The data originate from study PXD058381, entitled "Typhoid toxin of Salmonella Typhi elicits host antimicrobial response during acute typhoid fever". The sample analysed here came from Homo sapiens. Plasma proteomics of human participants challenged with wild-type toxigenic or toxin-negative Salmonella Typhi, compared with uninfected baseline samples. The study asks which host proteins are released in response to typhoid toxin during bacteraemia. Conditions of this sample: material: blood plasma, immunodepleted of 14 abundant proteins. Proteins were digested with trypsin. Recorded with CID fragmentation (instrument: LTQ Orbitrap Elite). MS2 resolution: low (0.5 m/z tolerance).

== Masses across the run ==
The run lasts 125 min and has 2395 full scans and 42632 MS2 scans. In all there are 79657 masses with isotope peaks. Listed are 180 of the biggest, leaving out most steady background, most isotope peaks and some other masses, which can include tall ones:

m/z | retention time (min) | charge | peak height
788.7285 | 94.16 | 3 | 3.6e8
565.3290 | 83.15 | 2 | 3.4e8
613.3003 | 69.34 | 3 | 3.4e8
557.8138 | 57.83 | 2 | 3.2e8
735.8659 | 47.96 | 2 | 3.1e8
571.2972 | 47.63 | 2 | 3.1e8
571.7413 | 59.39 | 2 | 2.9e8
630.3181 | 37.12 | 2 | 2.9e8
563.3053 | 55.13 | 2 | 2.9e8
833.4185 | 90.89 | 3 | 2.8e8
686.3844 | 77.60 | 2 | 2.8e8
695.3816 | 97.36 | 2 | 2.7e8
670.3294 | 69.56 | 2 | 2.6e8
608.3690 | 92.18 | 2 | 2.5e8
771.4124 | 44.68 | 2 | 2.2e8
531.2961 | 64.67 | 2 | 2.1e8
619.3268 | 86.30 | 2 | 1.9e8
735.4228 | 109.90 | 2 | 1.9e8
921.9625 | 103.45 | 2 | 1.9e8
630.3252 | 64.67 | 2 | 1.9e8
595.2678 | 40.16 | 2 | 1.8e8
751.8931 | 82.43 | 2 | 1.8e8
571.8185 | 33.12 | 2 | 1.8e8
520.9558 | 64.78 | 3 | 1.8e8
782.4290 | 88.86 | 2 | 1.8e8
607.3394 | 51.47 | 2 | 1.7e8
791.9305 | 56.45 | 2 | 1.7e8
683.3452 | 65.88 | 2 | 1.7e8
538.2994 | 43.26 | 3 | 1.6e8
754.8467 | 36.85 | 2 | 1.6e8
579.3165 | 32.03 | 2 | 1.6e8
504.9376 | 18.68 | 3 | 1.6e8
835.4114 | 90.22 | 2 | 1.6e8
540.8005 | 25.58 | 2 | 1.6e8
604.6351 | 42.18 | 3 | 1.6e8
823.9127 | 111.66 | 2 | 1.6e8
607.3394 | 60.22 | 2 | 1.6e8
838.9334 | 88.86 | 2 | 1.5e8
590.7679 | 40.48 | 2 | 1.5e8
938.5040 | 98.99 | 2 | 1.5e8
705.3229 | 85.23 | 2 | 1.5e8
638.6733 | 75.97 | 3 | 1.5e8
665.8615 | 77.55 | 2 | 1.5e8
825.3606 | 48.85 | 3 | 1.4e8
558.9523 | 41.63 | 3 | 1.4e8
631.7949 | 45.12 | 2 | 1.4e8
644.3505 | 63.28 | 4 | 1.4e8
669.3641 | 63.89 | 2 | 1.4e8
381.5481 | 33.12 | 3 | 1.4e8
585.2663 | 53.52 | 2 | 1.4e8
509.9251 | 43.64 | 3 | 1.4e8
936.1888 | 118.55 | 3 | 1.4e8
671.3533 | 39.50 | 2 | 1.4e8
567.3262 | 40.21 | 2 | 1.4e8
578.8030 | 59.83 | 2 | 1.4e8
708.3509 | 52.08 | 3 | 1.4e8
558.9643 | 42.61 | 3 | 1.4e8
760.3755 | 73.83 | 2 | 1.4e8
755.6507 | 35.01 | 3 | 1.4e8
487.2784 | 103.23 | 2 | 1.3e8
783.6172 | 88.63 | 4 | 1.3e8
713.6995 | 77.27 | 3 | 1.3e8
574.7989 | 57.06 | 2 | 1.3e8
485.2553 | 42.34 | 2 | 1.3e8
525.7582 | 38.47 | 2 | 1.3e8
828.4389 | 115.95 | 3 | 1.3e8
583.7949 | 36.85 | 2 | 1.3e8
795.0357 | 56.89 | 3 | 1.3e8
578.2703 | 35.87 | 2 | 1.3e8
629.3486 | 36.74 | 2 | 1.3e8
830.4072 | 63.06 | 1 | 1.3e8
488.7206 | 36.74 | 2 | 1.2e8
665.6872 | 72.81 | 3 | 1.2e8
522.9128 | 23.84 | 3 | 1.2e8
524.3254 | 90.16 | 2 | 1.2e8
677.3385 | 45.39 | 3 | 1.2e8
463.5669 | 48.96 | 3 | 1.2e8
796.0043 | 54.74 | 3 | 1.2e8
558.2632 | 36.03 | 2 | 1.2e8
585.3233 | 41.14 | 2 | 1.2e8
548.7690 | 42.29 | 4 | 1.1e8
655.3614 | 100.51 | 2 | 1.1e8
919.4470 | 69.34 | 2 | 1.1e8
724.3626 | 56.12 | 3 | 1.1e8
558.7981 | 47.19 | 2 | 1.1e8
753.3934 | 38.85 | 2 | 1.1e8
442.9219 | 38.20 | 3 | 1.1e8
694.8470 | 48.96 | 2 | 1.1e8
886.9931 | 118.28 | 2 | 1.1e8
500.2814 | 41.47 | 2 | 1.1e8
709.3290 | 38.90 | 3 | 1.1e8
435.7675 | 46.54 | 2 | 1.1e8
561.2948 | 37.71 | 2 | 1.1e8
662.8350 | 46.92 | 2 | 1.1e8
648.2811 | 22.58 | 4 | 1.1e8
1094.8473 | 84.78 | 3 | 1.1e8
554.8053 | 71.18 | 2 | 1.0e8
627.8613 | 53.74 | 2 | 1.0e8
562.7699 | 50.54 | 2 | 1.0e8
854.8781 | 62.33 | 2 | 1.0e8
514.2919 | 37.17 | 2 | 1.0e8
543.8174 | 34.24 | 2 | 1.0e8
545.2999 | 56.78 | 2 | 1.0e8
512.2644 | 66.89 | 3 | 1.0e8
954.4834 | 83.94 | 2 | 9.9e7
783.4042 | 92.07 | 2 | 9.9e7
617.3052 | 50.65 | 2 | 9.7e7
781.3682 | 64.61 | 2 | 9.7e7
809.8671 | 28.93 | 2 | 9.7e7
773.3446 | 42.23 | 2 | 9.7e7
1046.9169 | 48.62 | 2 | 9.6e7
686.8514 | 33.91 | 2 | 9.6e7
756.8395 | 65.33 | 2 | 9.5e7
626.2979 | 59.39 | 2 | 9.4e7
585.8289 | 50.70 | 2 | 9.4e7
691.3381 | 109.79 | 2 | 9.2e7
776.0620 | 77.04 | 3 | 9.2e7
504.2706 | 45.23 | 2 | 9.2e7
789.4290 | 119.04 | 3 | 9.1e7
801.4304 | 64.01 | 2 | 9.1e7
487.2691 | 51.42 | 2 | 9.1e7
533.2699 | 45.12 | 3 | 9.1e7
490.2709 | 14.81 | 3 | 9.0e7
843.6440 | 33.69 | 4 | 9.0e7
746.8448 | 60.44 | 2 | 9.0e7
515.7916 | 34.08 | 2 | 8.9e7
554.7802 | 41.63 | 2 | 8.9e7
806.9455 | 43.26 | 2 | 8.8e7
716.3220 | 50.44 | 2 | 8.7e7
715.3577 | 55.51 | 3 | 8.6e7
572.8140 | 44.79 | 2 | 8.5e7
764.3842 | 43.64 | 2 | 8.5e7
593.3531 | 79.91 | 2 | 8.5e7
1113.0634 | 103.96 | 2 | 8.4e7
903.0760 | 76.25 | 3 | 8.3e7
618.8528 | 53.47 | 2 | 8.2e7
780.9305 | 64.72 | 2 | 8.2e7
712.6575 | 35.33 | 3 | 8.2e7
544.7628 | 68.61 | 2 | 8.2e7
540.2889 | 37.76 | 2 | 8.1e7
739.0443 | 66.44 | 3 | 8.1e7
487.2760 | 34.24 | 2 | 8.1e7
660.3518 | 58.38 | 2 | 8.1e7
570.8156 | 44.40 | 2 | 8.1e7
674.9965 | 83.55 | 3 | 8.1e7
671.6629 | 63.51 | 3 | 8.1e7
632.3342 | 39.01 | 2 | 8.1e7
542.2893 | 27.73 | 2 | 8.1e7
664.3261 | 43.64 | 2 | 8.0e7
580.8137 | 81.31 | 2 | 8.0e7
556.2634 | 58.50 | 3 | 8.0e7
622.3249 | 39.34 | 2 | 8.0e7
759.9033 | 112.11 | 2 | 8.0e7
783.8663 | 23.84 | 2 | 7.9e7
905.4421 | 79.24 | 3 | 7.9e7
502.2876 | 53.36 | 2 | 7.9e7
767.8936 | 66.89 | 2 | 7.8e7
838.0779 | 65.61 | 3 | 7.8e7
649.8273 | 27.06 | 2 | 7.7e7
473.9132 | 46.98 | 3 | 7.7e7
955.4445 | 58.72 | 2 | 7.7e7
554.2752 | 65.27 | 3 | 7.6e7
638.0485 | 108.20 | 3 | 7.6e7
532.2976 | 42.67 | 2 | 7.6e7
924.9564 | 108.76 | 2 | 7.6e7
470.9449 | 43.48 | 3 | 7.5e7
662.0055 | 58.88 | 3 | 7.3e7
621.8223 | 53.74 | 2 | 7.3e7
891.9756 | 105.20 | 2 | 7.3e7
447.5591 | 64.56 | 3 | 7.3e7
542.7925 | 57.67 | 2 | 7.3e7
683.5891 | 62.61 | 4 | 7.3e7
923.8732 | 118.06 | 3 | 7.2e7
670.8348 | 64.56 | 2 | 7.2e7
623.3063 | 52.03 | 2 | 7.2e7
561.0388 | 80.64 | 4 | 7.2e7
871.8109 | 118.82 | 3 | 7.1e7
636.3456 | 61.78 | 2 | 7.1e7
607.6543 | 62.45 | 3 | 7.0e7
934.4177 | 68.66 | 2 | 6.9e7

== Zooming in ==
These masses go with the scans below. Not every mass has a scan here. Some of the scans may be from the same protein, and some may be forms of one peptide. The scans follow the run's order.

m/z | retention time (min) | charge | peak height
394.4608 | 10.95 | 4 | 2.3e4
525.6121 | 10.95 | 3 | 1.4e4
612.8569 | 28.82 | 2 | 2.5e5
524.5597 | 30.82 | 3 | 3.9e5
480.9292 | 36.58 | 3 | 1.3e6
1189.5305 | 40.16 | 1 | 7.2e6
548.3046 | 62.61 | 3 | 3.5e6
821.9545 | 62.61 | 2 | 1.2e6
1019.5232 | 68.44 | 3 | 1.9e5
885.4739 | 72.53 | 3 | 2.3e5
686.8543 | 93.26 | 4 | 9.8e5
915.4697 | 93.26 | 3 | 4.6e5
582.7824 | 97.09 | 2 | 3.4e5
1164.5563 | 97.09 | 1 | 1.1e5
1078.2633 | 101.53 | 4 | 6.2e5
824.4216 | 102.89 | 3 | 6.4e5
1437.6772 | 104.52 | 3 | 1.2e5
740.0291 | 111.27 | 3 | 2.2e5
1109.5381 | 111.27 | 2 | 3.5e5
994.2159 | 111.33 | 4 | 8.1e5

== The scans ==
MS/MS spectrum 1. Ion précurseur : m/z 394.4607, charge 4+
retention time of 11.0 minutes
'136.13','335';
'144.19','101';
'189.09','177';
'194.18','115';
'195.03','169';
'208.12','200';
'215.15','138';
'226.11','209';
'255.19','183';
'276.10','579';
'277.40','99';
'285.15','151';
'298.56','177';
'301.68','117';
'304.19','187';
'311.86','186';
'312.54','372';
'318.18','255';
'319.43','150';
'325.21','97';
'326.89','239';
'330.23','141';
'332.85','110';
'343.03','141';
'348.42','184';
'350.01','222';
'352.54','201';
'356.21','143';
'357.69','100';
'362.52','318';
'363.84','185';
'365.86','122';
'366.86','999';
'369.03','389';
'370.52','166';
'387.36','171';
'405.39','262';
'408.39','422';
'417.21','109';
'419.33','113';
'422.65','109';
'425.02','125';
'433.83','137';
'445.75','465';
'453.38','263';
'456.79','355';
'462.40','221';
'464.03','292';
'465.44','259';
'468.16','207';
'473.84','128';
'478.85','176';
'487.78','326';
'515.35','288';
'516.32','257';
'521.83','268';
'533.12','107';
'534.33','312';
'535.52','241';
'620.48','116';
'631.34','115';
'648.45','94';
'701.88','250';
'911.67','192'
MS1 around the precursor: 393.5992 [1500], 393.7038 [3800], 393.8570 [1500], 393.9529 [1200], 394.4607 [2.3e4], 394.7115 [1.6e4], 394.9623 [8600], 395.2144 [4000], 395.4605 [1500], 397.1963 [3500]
Best candidate: RLMNHYINKETR
Reliability: firm, 98%
From: Protein Z-dependent protease inhibitor (SERPINA10, Q9UK55)
Ions assigned: 136.13 Y immonium, 276.10 y2+, 326.89 b5++, 405.39 y3+, 408.39 b6++, 462.40 y7++, 515.35 b4+, 521.83 b8++ or y8-H2O++

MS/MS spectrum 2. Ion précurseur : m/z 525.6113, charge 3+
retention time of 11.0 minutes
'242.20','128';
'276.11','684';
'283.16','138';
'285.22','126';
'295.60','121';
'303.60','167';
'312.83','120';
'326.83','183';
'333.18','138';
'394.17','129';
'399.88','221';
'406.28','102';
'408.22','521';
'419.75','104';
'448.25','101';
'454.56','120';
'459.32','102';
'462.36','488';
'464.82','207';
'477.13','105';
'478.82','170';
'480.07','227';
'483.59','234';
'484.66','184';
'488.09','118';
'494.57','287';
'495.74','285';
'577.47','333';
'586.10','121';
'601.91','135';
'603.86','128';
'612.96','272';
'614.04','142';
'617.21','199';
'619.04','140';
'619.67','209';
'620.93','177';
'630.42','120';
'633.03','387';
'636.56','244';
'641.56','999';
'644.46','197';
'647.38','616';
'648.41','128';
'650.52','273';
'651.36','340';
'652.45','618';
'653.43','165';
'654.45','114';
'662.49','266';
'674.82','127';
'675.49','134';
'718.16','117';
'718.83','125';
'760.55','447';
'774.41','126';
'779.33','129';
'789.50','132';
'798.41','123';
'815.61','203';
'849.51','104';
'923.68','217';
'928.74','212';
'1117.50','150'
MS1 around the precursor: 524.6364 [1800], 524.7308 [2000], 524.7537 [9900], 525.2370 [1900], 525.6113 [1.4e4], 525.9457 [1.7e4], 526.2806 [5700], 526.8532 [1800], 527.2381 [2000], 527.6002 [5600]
The same neutral mass as scan 1, in a different charge state and at about the same time. The peaks in common include that scan's b5++, b6++, y2+ and y7++.
Best candidate: RLMNHYINKETR
Reliability: firm, 99%
From: Protein Z-dependent protease inhibitor (SERPINA10, Q9UK55)
Ions assigned: 242.20 a2+, 276.11 y2+, 326.83 b5++, 408.22 b6++, 462.36 y7++, 464.82 b7++, 586.10 b9++, 630.42 y5-NH3+, 641.56 b10-H2O++, 647.38 y5+, 648.41 y5+ M+1, 650.52 b10++, 652.45 b5+, 760.55 y6+, 815.61 b6+, 923.68 y7+, 928.74 b7+

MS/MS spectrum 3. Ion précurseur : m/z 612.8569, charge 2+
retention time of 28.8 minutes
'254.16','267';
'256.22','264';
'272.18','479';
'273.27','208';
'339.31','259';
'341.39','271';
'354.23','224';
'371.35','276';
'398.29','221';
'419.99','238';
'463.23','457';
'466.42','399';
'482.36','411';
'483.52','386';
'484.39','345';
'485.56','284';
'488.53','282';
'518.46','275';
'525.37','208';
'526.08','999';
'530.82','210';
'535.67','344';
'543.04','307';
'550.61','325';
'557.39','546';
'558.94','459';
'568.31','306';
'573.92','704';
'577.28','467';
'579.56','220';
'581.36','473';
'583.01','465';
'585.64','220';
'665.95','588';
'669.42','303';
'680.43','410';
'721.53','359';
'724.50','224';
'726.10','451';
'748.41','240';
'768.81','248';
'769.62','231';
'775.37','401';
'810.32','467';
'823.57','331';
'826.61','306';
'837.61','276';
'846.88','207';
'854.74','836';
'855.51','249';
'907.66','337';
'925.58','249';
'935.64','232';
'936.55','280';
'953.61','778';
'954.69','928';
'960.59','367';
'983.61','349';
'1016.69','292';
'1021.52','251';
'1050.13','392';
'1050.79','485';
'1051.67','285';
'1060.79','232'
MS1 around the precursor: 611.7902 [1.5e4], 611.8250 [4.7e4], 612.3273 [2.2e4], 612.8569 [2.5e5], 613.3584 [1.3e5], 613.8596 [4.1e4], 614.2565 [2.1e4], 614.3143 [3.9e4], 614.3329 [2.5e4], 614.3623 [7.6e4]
Best candidate: [Formyl]-RGEKELLVPR
Reliability: fair, 80%
From: Alpha-1B-glycoprotein (A1BG, P04217), if the peptide is right
Ions assigned: 254.16 y2-H2O+, 272.18 y2+, 354.23 b3-NH3+ or y3-NH3+, 371.35 y3+ or b3+, 466.42 y4-H2O+, 724.50 b6-NH3+, 837.61 y7-NH3+ or b7-NH3+, 854.74 y7+, 935.64 b8-H2O+, 936.55 b8-NH3+, 953.61 b8+, 983.61 y8+, 1050.79 b9+, 1051.67 b9+ M+1

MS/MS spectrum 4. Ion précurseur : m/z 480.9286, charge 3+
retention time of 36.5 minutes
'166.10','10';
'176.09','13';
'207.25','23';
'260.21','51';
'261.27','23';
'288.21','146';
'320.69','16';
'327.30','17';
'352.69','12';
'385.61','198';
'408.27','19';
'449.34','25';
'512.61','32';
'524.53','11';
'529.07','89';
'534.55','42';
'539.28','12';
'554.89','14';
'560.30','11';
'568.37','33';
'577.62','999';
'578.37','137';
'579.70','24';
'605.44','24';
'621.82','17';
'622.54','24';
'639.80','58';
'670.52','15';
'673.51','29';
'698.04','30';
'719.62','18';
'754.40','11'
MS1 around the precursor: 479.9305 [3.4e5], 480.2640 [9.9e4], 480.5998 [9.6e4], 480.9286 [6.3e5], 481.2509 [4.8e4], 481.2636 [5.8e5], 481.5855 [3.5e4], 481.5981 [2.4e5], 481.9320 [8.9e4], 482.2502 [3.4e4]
Best candidate: AQSPARPRDSSLR
Reliability: fair, 70%
From: Microtubule cross-linking factor 3 (MTCL3, Q5TF21), if the peptide is right
Ions assigned: 288.21 y2+, 385.61 y10+++ or b11+++, 529.07 y9++, 568.37 b11-H2O++, 577.62 b11++ or y10++

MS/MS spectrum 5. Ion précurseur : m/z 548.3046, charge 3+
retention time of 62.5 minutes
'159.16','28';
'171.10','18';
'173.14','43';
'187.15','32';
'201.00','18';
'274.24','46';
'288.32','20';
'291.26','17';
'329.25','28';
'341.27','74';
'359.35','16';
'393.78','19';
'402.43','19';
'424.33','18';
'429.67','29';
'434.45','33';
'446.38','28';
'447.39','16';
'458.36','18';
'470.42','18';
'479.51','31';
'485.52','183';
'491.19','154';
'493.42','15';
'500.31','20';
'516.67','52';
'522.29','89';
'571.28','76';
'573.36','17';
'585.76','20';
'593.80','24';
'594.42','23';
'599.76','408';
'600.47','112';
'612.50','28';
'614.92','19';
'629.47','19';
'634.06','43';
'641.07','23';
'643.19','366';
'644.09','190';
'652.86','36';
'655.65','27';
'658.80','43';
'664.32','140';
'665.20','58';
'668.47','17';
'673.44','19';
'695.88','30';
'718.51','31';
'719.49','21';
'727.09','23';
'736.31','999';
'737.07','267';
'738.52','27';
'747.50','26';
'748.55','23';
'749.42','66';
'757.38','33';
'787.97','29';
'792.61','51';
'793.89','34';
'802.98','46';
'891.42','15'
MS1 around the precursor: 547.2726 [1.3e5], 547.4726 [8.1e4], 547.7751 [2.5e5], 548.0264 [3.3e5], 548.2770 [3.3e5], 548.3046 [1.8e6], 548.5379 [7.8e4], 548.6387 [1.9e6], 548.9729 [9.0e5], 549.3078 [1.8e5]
Best candidate: ATWSGAVLAGRDAVLR
Reliability: firm, 99%
From: Alpha-1B-glycoprotein (A1BG, P04217)
Ions assigned: 159.16 W immonium, 173.14 b2+, 446.38 b4+, 491.19 y14+++, 599.76 y12++, 643.19 y13++, 736.31 y14++

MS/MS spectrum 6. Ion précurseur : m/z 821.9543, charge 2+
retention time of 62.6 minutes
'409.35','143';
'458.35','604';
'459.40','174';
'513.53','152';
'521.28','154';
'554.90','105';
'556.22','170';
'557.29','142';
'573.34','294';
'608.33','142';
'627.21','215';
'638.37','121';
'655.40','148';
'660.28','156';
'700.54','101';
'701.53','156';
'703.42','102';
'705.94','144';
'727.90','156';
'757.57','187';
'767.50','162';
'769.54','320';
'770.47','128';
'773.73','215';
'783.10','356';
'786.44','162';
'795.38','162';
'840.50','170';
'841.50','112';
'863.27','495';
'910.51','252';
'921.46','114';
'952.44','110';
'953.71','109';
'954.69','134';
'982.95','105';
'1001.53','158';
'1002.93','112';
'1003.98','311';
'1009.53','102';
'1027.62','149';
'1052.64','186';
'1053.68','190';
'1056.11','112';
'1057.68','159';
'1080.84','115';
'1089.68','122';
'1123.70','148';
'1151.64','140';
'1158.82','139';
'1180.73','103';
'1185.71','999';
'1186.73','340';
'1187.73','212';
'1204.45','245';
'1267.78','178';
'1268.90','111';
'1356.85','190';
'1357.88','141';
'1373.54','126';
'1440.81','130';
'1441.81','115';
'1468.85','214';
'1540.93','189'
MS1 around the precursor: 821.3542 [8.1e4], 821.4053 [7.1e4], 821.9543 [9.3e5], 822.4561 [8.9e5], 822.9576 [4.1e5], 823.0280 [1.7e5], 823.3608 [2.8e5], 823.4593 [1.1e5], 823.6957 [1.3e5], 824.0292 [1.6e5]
Best candidate: ATWSGAVLAGRDAVLR
Reliability: good, 90%
From: Alpha-1B-glycoprotein (A1BG, P04217)
Ions assigned: 458.35 y4+, 459.40 y4+ M+1, 556.22 b6-H2O+, 573.34 y5+, 655.40 b7-H2O+, 769.54 y7-NH3+, 770.47 y7-NH3+ M+1, 786.44 y7+ or b8+, 1052.64 b11-H2O+ or y10-NH3+, 1053.68 b11-NH3+, 1123.70 y11-NH3+, 1180.73 y12-NH3+, 1185.71 b12+, 1186.73 b12+ M+1, 1267.78 y13-NH3+, 1268.90 y13-NH3+ M+1, 1468.85 b15+

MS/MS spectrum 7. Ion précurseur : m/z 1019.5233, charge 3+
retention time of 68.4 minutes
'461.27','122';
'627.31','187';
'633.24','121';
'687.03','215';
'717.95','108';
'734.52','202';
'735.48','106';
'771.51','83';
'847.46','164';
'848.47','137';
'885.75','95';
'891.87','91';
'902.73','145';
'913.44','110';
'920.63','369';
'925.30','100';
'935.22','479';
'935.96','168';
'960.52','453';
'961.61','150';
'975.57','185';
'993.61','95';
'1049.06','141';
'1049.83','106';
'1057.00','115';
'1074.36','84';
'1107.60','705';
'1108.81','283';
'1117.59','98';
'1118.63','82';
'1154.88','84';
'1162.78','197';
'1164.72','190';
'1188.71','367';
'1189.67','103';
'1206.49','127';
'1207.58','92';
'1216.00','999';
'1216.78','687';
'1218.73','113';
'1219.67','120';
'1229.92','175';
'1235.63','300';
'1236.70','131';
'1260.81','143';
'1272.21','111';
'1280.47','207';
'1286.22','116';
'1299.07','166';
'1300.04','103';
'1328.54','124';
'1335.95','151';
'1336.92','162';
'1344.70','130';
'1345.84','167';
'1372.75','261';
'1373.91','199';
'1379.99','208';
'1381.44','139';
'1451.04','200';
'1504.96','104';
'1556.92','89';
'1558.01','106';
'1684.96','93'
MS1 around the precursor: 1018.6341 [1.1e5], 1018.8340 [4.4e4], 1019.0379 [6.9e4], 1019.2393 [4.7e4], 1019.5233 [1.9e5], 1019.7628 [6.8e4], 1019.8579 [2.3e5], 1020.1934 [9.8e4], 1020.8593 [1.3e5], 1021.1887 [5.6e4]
Best candidate: [Formyl]-NGVAQEPVHLDSPAIKHQFLLTGDTQGR
Reliability: tentative, 55%
From: Alpha-1B-glycoprotein (A1BG, P04217), if the peptide is right
Ions assigned: 461.27 y4+, 627.31 b6+, 633.24 y6+, 687.03 b13++ or y12++, 734.52 y7+, 735.48 y7+ M+1, 847.46 y8+, 891.87 y16++, 902.73 b17-H2O++, 920.63 y25+++, 935.22 y17++, 960.52 y9+ or b9+, 975.57 b18++, 1049.06 y19++ or b19++, 1107.60 y10+, 1117.59 y20++, 1188.71 b11+, 1189.67 b11+ M+1, 1216.00 y22++, 1235.63 y11+, 1236.70 y11+ M+1, 1280.47 y23++, 1372.75 y12+, 1373.91 y12+ M+1, 1379.99 y25++, 1556.92 b15+, 1558.01 b15+ M+1, 1684.96 y15+ or b16+

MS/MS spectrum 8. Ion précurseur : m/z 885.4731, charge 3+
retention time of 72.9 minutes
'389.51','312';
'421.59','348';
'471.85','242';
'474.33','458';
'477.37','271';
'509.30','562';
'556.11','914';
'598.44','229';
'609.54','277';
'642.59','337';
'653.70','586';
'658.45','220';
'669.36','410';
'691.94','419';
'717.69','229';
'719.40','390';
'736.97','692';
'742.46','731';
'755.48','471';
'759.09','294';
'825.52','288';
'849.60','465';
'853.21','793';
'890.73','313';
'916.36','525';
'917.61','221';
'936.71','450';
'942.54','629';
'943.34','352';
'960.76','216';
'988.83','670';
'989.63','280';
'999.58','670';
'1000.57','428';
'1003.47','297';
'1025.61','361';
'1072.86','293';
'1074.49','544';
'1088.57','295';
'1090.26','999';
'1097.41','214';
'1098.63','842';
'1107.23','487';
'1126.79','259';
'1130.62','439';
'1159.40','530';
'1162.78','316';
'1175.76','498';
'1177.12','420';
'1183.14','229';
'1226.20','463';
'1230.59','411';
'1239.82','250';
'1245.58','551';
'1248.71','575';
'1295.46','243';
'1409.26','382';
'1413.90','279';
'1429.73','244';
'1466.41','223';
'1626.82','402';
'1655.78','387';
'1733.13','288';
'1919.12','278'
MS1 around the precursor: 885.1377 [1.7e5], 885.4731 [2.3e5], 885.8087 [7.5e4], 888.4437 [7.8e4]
Best candidate: TVRTPGAAANLELIFVGPQHAGNYR with an M+2 precursor
Reliability: good, 90%
From: Alpha-1B-glycoprotein (A1BG, P04217)
Ions assigned: 471.85 y8++, 509.30 y4+, 691.94 b20+++, 825.52 b9+, 942.54 y8+, 943.34 y8+ M+1, 999.58 y9+, 1000.57 y9+ M+1, 1072.86 b21++, 1098.63 y10+, 1239.82 b24++, 1245.58 y11+, 1919.12 b19-NH3+

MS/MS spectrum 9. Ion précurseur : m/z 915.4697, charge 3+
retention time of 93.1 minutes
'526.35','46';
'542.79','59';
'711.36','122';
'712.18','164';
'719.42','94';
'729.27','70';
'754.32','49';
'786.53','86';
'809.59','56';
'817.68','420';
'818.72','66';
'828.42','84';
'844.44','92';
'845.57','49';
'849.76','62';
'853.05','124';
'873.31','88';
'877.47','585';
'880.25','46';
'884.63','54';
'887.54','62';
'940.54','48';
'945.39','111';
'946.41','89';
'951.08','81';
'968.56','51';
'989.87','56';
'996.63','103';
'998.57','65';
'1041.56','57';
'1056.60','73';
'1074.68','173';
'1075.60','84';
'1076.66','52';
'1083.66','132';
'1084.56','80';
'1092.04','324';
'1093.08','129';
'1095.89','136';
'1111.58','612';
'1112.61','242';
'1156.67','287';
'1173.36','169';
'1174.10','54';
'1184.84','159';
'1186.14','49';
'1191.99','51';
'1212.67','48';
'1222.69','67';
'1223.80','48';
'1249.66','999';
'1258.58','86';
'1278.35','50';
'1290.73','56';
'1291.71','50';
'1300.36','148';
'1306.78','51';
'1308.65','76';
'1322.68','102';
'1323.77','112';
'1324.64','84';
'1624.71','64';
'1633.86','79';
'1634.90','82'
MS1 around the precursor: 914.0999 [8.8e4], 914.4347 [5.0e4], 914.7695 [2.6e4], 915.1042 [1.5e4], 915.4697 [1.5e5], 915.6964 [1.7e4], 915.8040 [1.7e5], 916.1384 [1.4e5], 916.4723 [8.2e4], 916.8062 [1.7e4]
Best candidate: DAVLRC[Carbamidomethyl]EGPIPDVTFELLREGETK
Reliability: firm, 99%
From: Alpha-1B-glycoprotein (A1BG, P04217)
Ions assigned: 711.36 y12++, 712.18 b13++, 719.42 y6+, 817.68 y14++, 844.44 b7+, 845.57 b7+ M+1, 877.47 y23+++, 951.08 y17++, 998.57 b9+, 1056.60 y9-H2O+, 1074.68 y9+, 1075.60 y9+ M+1, 1092.04 b19++, 1095.89 y19++, 1111.58 b10+, 1112.61 b10+ M+1, 1184.84 b21++, 1290.73 b23-H2O++, 1322.68 y11+, 1323.77 b12+, 1324.64 b12+ M+1, 1633.86 y14+, 1634.90 y14+ M+1

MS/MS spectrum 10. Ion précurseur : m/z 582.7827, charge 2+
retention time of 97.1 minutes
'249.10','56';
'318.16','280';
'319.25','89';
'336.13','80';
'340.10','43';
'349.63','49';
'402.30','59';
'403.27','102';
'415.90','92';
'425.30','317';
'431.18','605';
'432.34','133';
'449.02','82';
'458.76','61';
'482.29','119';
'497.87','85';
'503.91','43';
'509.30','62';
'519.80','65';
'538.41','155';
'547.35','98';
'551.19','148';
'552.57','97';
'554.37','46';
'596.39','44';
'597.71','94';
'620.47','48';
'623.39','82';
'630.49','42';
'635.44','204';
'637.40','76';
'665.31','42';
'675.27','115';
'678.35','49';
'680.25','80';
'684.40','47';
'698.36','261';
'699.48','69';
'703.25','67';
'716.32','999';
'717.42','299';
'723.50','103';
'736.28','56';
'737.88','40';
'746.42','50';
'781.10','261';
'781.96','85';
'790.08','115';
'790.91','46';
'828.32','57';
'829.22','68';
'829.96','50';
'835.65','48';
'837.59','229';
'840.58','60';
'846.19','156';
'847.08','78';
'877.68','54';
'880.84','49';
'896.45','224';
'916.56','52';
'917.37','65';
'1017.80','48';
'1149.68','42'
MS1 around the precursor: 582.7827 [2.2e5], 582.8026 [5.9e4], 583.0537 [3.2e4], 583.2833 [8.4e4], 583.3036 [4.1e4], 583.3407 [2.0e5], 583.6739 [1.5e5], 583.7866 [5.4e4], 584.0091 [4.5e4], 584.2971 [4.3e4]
Best candidate: [Formyl]-GYSIFSYATK
Reliability: good, 85%
From: C-reactive protein (CRP, P02741)
Ions assigned: 249.10 b2+, 318.16 b3-H2O+, 336.13 b3+, 431.18 b4-H2O+, 432.34 b4-H2O+ M+1, 449.02 b4+, 458.76 y8++, 482.29 y4+, 551.19 y5-H2O+, 596.39 b5+, 665.31 b6-H2O+, 698.36 y6-H2O+, 699.48 y6-H2O+ M+1, 716.32 y6+, 717.42 y6+ M+1, 828.32 b7-H2O+, 846.19 b7+, 847.08 b7+ M+1, 916.56 y8+, 917.37 b8+

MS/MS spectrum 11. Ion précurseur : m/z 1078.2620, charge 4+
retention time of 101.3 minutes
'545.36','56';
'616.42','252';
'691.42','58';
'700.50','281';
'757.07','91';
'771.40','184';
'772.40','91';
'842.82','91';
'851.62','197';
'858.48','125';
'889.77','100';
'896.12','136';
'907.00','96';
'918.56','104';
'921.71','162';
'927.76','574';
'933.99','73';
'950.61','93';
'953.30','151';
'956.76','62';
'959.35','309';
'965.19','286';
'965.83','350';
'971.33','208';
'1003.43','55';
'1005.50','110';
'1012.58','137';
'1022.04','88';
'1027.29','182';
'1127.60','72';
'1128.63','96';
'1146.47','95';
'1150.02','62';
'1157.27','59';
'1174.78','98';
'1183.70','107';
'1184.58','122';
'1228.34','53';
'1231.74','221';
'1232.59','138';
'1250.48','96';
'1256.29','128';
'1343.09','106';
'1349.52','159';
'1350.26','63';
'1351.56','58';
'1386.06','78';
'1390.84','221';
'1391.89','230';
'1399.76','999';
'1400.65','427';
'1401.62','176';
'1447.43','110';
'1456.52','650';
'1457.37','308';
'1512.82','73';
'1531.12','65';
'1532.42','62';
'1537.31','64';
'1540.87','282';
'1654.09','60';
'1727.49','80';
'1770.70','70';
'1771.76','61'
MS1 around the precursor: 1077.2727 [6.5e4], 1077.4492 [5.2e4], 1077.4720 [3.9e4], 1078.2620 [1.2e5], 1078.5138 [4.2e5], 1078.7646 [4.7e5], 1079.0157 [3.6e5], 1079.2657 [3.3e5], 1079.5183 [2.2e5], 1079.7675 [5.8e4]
Best candidate: YRLHDNQNGWSGDSAPVELILSDETLPAPEFSPEPESGR
Reliability: good, 90%
From: Alpha-1B-glycoprotein (A1BG, P04217)
Ions assigned: 545.36 y5+, 616.42 y11++, 700.50 y13++, 757.07 y14++, 771.40 y7+, 772.40 y7+ M+1, 851.62 b15++, 858.48 y8+, 927.76 b7+ or b25-H2O+++, 971.33 b26+++, 1005.50 y9+, 1027.29 b28+++, 1174.78 b21-H2O++ or b32-H2O+++, 1183.70 b21++, 1231.74 y11+, 1232.59 y11+ M+1, 1256.29 b34+++, 1349.52 b24++, 1390.84 b25-H2O++, 1399.76 y13+, 1400.65 y13+ M+1, 1447.43 b26-H2O++, 1456.52 b26++, 1512.82 y14+, 1770.70 b32++

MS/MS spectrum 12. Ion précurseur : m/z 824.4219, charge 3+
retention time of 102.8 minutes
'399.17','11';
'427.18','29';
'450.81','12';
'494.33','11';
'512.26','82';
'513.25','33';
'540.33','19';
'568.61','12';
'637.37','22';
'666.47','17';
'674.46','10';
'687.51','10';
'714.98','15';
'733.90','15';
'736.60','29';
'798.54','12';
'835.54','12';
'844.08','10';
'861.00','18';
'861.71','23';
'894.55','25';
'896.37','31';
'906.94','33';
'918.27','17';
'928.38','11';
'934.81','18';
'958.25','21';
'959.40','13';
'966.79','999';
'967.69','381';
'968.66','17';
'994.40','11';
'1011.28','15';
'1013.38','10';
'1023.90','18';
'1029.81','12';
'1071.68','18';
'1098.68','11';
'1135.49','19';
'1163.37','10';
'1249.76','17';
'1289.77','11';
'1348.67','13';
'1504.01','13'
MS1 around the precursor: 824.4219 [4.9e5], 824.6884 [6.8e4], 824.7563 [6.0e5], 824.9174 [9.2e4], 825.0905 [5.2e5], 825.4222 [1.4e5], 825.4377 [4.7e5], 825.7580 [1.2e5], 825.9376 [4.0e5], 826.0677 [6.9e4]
Best candidate: C[Pyro-carbamidomethyl]EGPIPDVTFELLREGETKAVK
Reliability: tentative, 40%
From: Alpha-1B-glycoprotein (A1BG, P04217), if the peptide is right
Ions assigned: 427.18 b4+, 512.26 a5+, 637.37 b6+, 966.79 y17++

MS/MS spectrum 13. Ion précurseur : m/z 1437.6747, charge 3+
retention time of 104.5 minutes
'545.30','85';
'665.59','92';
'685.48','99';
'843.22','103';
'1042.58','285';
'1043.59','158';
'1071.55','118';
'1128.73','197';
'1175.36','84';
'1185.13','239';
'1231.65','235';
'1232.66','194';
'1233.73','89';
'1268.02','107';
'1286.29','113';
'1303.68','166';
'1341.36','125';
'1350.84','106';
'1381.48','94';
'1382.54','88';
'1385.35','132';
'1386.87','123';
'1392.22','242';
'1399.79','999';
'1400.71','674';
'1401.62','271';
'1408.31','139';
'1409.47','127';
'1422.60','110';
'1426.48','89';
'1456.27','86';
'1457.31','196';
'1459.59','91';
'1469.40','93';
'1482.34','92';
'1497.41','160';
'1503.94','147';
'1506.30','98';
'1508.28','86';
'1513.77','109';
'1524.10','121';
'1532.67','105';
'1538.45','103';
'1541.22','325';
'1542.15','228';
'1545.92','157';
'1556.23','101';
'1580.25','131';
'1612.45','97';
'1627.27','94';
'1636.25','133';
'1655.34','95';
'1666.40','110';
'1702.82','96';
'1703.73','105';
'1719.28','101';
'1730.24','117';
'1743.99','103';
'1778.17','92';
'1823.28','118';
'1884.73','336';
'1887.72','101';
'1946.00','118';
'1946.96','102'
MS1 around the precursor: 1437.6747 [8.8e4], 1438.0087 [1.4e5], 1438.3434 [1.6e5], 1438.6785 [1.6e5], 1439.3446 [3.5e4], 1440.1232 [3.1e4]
Best candidate: YRLHDNQN[Deamidated]GWSGDSAPVELILSDETLPAPEFSPEPESGR
Reliability: speculative, 30%
From: Alpha-1B-glycoprotein (A1BG, P04217), if the peptide is right
Ions assigned: 545.30 y5+, 685.48 b5+, 1042.58 b8+, 1043.59 b8+ M+1, 1231.65 y11+, 1232.66 y11+ M+1, 1399.79 y13+, 1400.71 y13+ M+1, 1513.77 y29++, 1541.22 b28++, 1702.82 b15+, 1703.73 b15+ M+1

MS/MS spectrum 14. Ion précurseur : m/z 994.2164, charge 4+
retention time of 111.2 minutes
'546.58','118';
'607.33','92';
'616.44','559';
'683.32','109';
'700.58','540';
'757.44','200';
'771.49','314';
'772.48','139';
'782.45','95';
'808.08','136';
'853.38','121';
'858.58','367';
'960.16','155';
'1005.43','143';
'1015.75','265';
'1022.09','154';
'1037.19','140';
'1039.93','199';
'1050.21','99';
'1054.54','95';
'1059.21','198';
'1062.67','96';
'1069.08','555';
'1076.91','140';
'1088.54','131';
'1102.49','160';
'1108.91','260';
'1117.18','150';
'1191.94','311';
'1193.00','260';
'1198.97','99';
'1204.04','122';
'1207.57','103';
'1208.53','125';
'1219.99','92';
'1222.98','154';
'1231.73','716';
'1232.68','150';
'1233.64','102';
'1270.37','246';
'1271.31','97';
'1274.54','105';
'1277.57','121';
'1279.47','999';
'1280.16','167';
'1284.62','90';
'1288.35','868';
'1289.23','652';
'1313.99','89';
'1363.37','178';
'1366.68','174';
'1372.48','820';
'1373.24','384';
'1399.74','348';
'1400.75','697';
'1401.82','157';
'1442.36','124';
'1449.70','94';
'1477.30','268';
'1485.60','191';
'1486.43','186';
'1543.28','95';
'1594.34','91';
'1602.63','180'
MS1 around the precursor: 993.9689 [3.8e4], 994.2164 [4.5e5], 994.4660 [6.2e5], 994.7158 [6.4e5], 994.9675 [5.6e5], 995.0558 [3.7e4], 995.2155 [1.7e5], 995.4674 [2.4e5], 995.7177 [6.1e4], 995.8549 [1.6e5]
Best candidate: LHDNQN[Ammonia-loss]GWSGDSAPVELILSDETLPAPEFSPEPESGR
Reliability: speculative, 15%
Also possible: LHDN[Ammonia-loss]QNGWSGDSAPVELILSDETLPAPEFSPEPESGR - speculative, 15%; LHDNQ[Ammonia-loss]NGWSGDSAPVELILSDETLPAPEFSPEPESGR - speculative, 5%
From: Alpha-1B-glycoprotein (A1BG, P04217), if the peptide is right
Ions assigned, assuming the first: 616.44 y11++, 683.32 b13++, 700.58 y13++, 771.49 y7+, 772.48 y7+ M+1, 858.58 y8+, 1005.43 y9+, 1015.75 b19++, 1050.21 b20-H2O++, 1059.21 b20++, 1207.57 b11+, 1231.73 y11+ or b23++, 1277.57 b12-NH3+, 1279.47 b24-H2O++, 1284.62 y12-H2O+, 1288.35 b24++, 1363.37 b26-H2O++, 1372.48 b26++, 1399.74 y13+, 1485.60 b28++, 1602.63 b30++

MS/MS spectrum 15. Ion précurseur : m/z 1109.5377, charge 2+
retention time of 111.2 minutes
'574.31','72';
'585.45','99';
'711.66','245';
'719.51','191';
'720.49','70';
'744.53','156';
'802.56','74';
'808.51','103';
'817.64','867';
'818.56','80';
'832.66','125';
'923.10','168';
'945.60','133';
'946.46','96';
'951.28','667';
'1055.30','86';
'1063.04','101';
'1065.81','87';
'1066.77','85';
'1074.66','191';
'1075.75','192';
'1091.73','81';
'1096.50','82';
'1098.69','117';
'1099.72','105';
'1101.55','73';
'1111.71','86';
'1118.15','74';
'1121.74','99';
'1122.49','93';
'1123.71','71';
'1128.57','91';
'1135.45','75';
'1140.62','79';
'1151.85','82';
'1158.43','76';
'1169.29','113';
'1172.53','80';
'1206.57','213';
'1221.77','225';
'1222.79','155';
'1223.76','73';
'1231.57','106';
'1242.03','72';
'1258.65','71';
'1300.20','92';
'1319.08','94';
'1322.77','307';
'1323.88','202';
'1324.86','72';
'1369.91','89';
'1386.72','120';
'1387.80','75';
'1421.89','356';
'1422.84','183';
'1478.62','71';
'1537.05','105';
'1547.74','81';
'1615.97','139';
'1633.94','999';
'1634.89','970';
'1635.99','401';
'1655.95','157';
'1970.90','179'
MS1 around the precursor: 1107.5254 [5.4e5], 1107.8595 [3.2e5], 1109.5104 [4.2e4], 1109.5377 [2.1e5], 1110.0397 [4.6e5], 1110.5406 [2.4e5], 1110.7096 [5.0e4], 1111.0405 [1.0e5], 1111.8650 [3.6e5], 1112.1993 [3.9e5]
Relative to scan 9, this peptide measures about 526.33 Da lighter. Shared peaks include that scan's y6+, y9+, y11+, y12++, y14+, y14++ and y17++. Moved by the same mass: that scan's b10+ to 585.45 (b5+ here).
Best candidate: [Formyl]-C[Carbamidomethyl]EGPIPDVTFELLREGETK
Reliability: good, 90%
From: Alpha-1B-glycoprotein (A1BG, P04217)
Ions assigned: 585.45 b5+, 711.66 y12++, 719.51 y6+, 720.49 y6+ M+1, 808.51 y14-H2O++, 817.64 y14++, 832.66 y7+, 945.60 y8+, 946.46 y8+ M+1, 951.28 y17++, 1074.66 y9+, 1221.77 y10+, 1222.79 y10+ M+1, 1322.77 y11+, 1323.88 y11+ M+1, 1386.72 b12+, 1387.80 b12+ M+1, 1421.89 y12+, 1422.84 y12+ M+1, 1615.97 y14-H2O+, 1633.94 y14+, 1634.89 y14+ M+1, 1655.95 b14+, 1970.90 b17+

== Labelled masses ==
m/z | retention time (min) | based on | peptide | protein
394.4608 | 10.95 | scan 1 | RLMNHYINKETR | SERPINA10
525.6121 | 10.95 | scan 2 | RLMNHYINKETR | SERPINA10
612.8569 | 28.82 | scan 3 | [Formyl]-RGEKELLVPR (uncertain) | A1BG, if the peptide is right
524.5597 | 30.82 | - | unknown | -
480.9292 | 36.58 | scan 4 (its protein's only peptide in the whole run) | AQSPARPRDSSLR (uncertain) | MTCL3, if the peptide is right (rests on one peptide)
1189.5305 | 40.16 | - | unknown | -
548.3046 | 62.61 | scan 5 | ATWSGAVLAGRDAVLR | A1BG
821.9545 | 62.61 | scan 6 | ATWSGAVLAGRDAVLR | A1BG
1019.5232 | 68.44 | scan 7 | [Formyl]-NGVAQEPVHLDSPAIKHQFLLTGDTQGR (uncertain) | A1BG, if the peptide is right
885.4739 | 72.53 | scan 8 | TVRTPGAAANLELIFVGPQHAGNYR with an M+2 precursor | A1BG
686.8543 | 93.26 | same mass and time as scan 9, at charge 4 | DAVLRC[Carbamidomethyl]EGPIPDVTFELLREGETK | A1BG
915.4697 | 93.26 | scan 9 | DAVLRC[Carbamidomethyl]EGPIPDVTFELLREGETK | A1BG
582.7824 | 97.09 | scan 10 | [Formyl]-GYSIFSYATK | CRP
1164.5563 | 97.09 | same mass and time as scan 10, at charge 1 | [Formyl]-GYSIFSYATK | CRP
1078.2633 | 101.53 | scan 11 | YRLHDNQNGWSGDSAPVELILSDETLPAPEFSPEPESGR | A1BG
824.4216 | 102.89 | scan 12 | C[Pyro-carbamidomethyl]EGPIPDVTFELLREGETKAVK (only a guess) | A1BG, if the peptide is right
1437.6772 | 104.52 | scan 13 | YRLHDNQN[Deamidated]GWSGDSAPVELILSDETLPAPEFSPEPESGR (only a guess) | A1BG, if the peptide is right
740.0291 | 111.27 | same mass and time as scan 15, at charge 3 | [Formyl]-C[Carbamidomethyl]EGPIPDVTFELLREGETK | A1BG
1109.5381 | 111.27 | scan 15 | [Formyl]-C[Carbamidomethyl]EGPIPDVTFELLREGETK | A1BG
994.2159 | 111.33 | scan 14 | LHDNQN[Ammonia-loss]GWSGDSAPVELILSDETLPAPEFSPEPESGR (only a guess) | A1BG, if the peptide is right

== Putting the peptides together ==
- Scans 5, 6, 8, 9, 11 and 15: 5 peptides of Alpha-1B-glycoprotein (A1BG, P04217). These scans cover residues 281-319, 407-441 and 445-469 of its 495 residues. Scans 3, 7, 12, 13 and 14 may belong here too.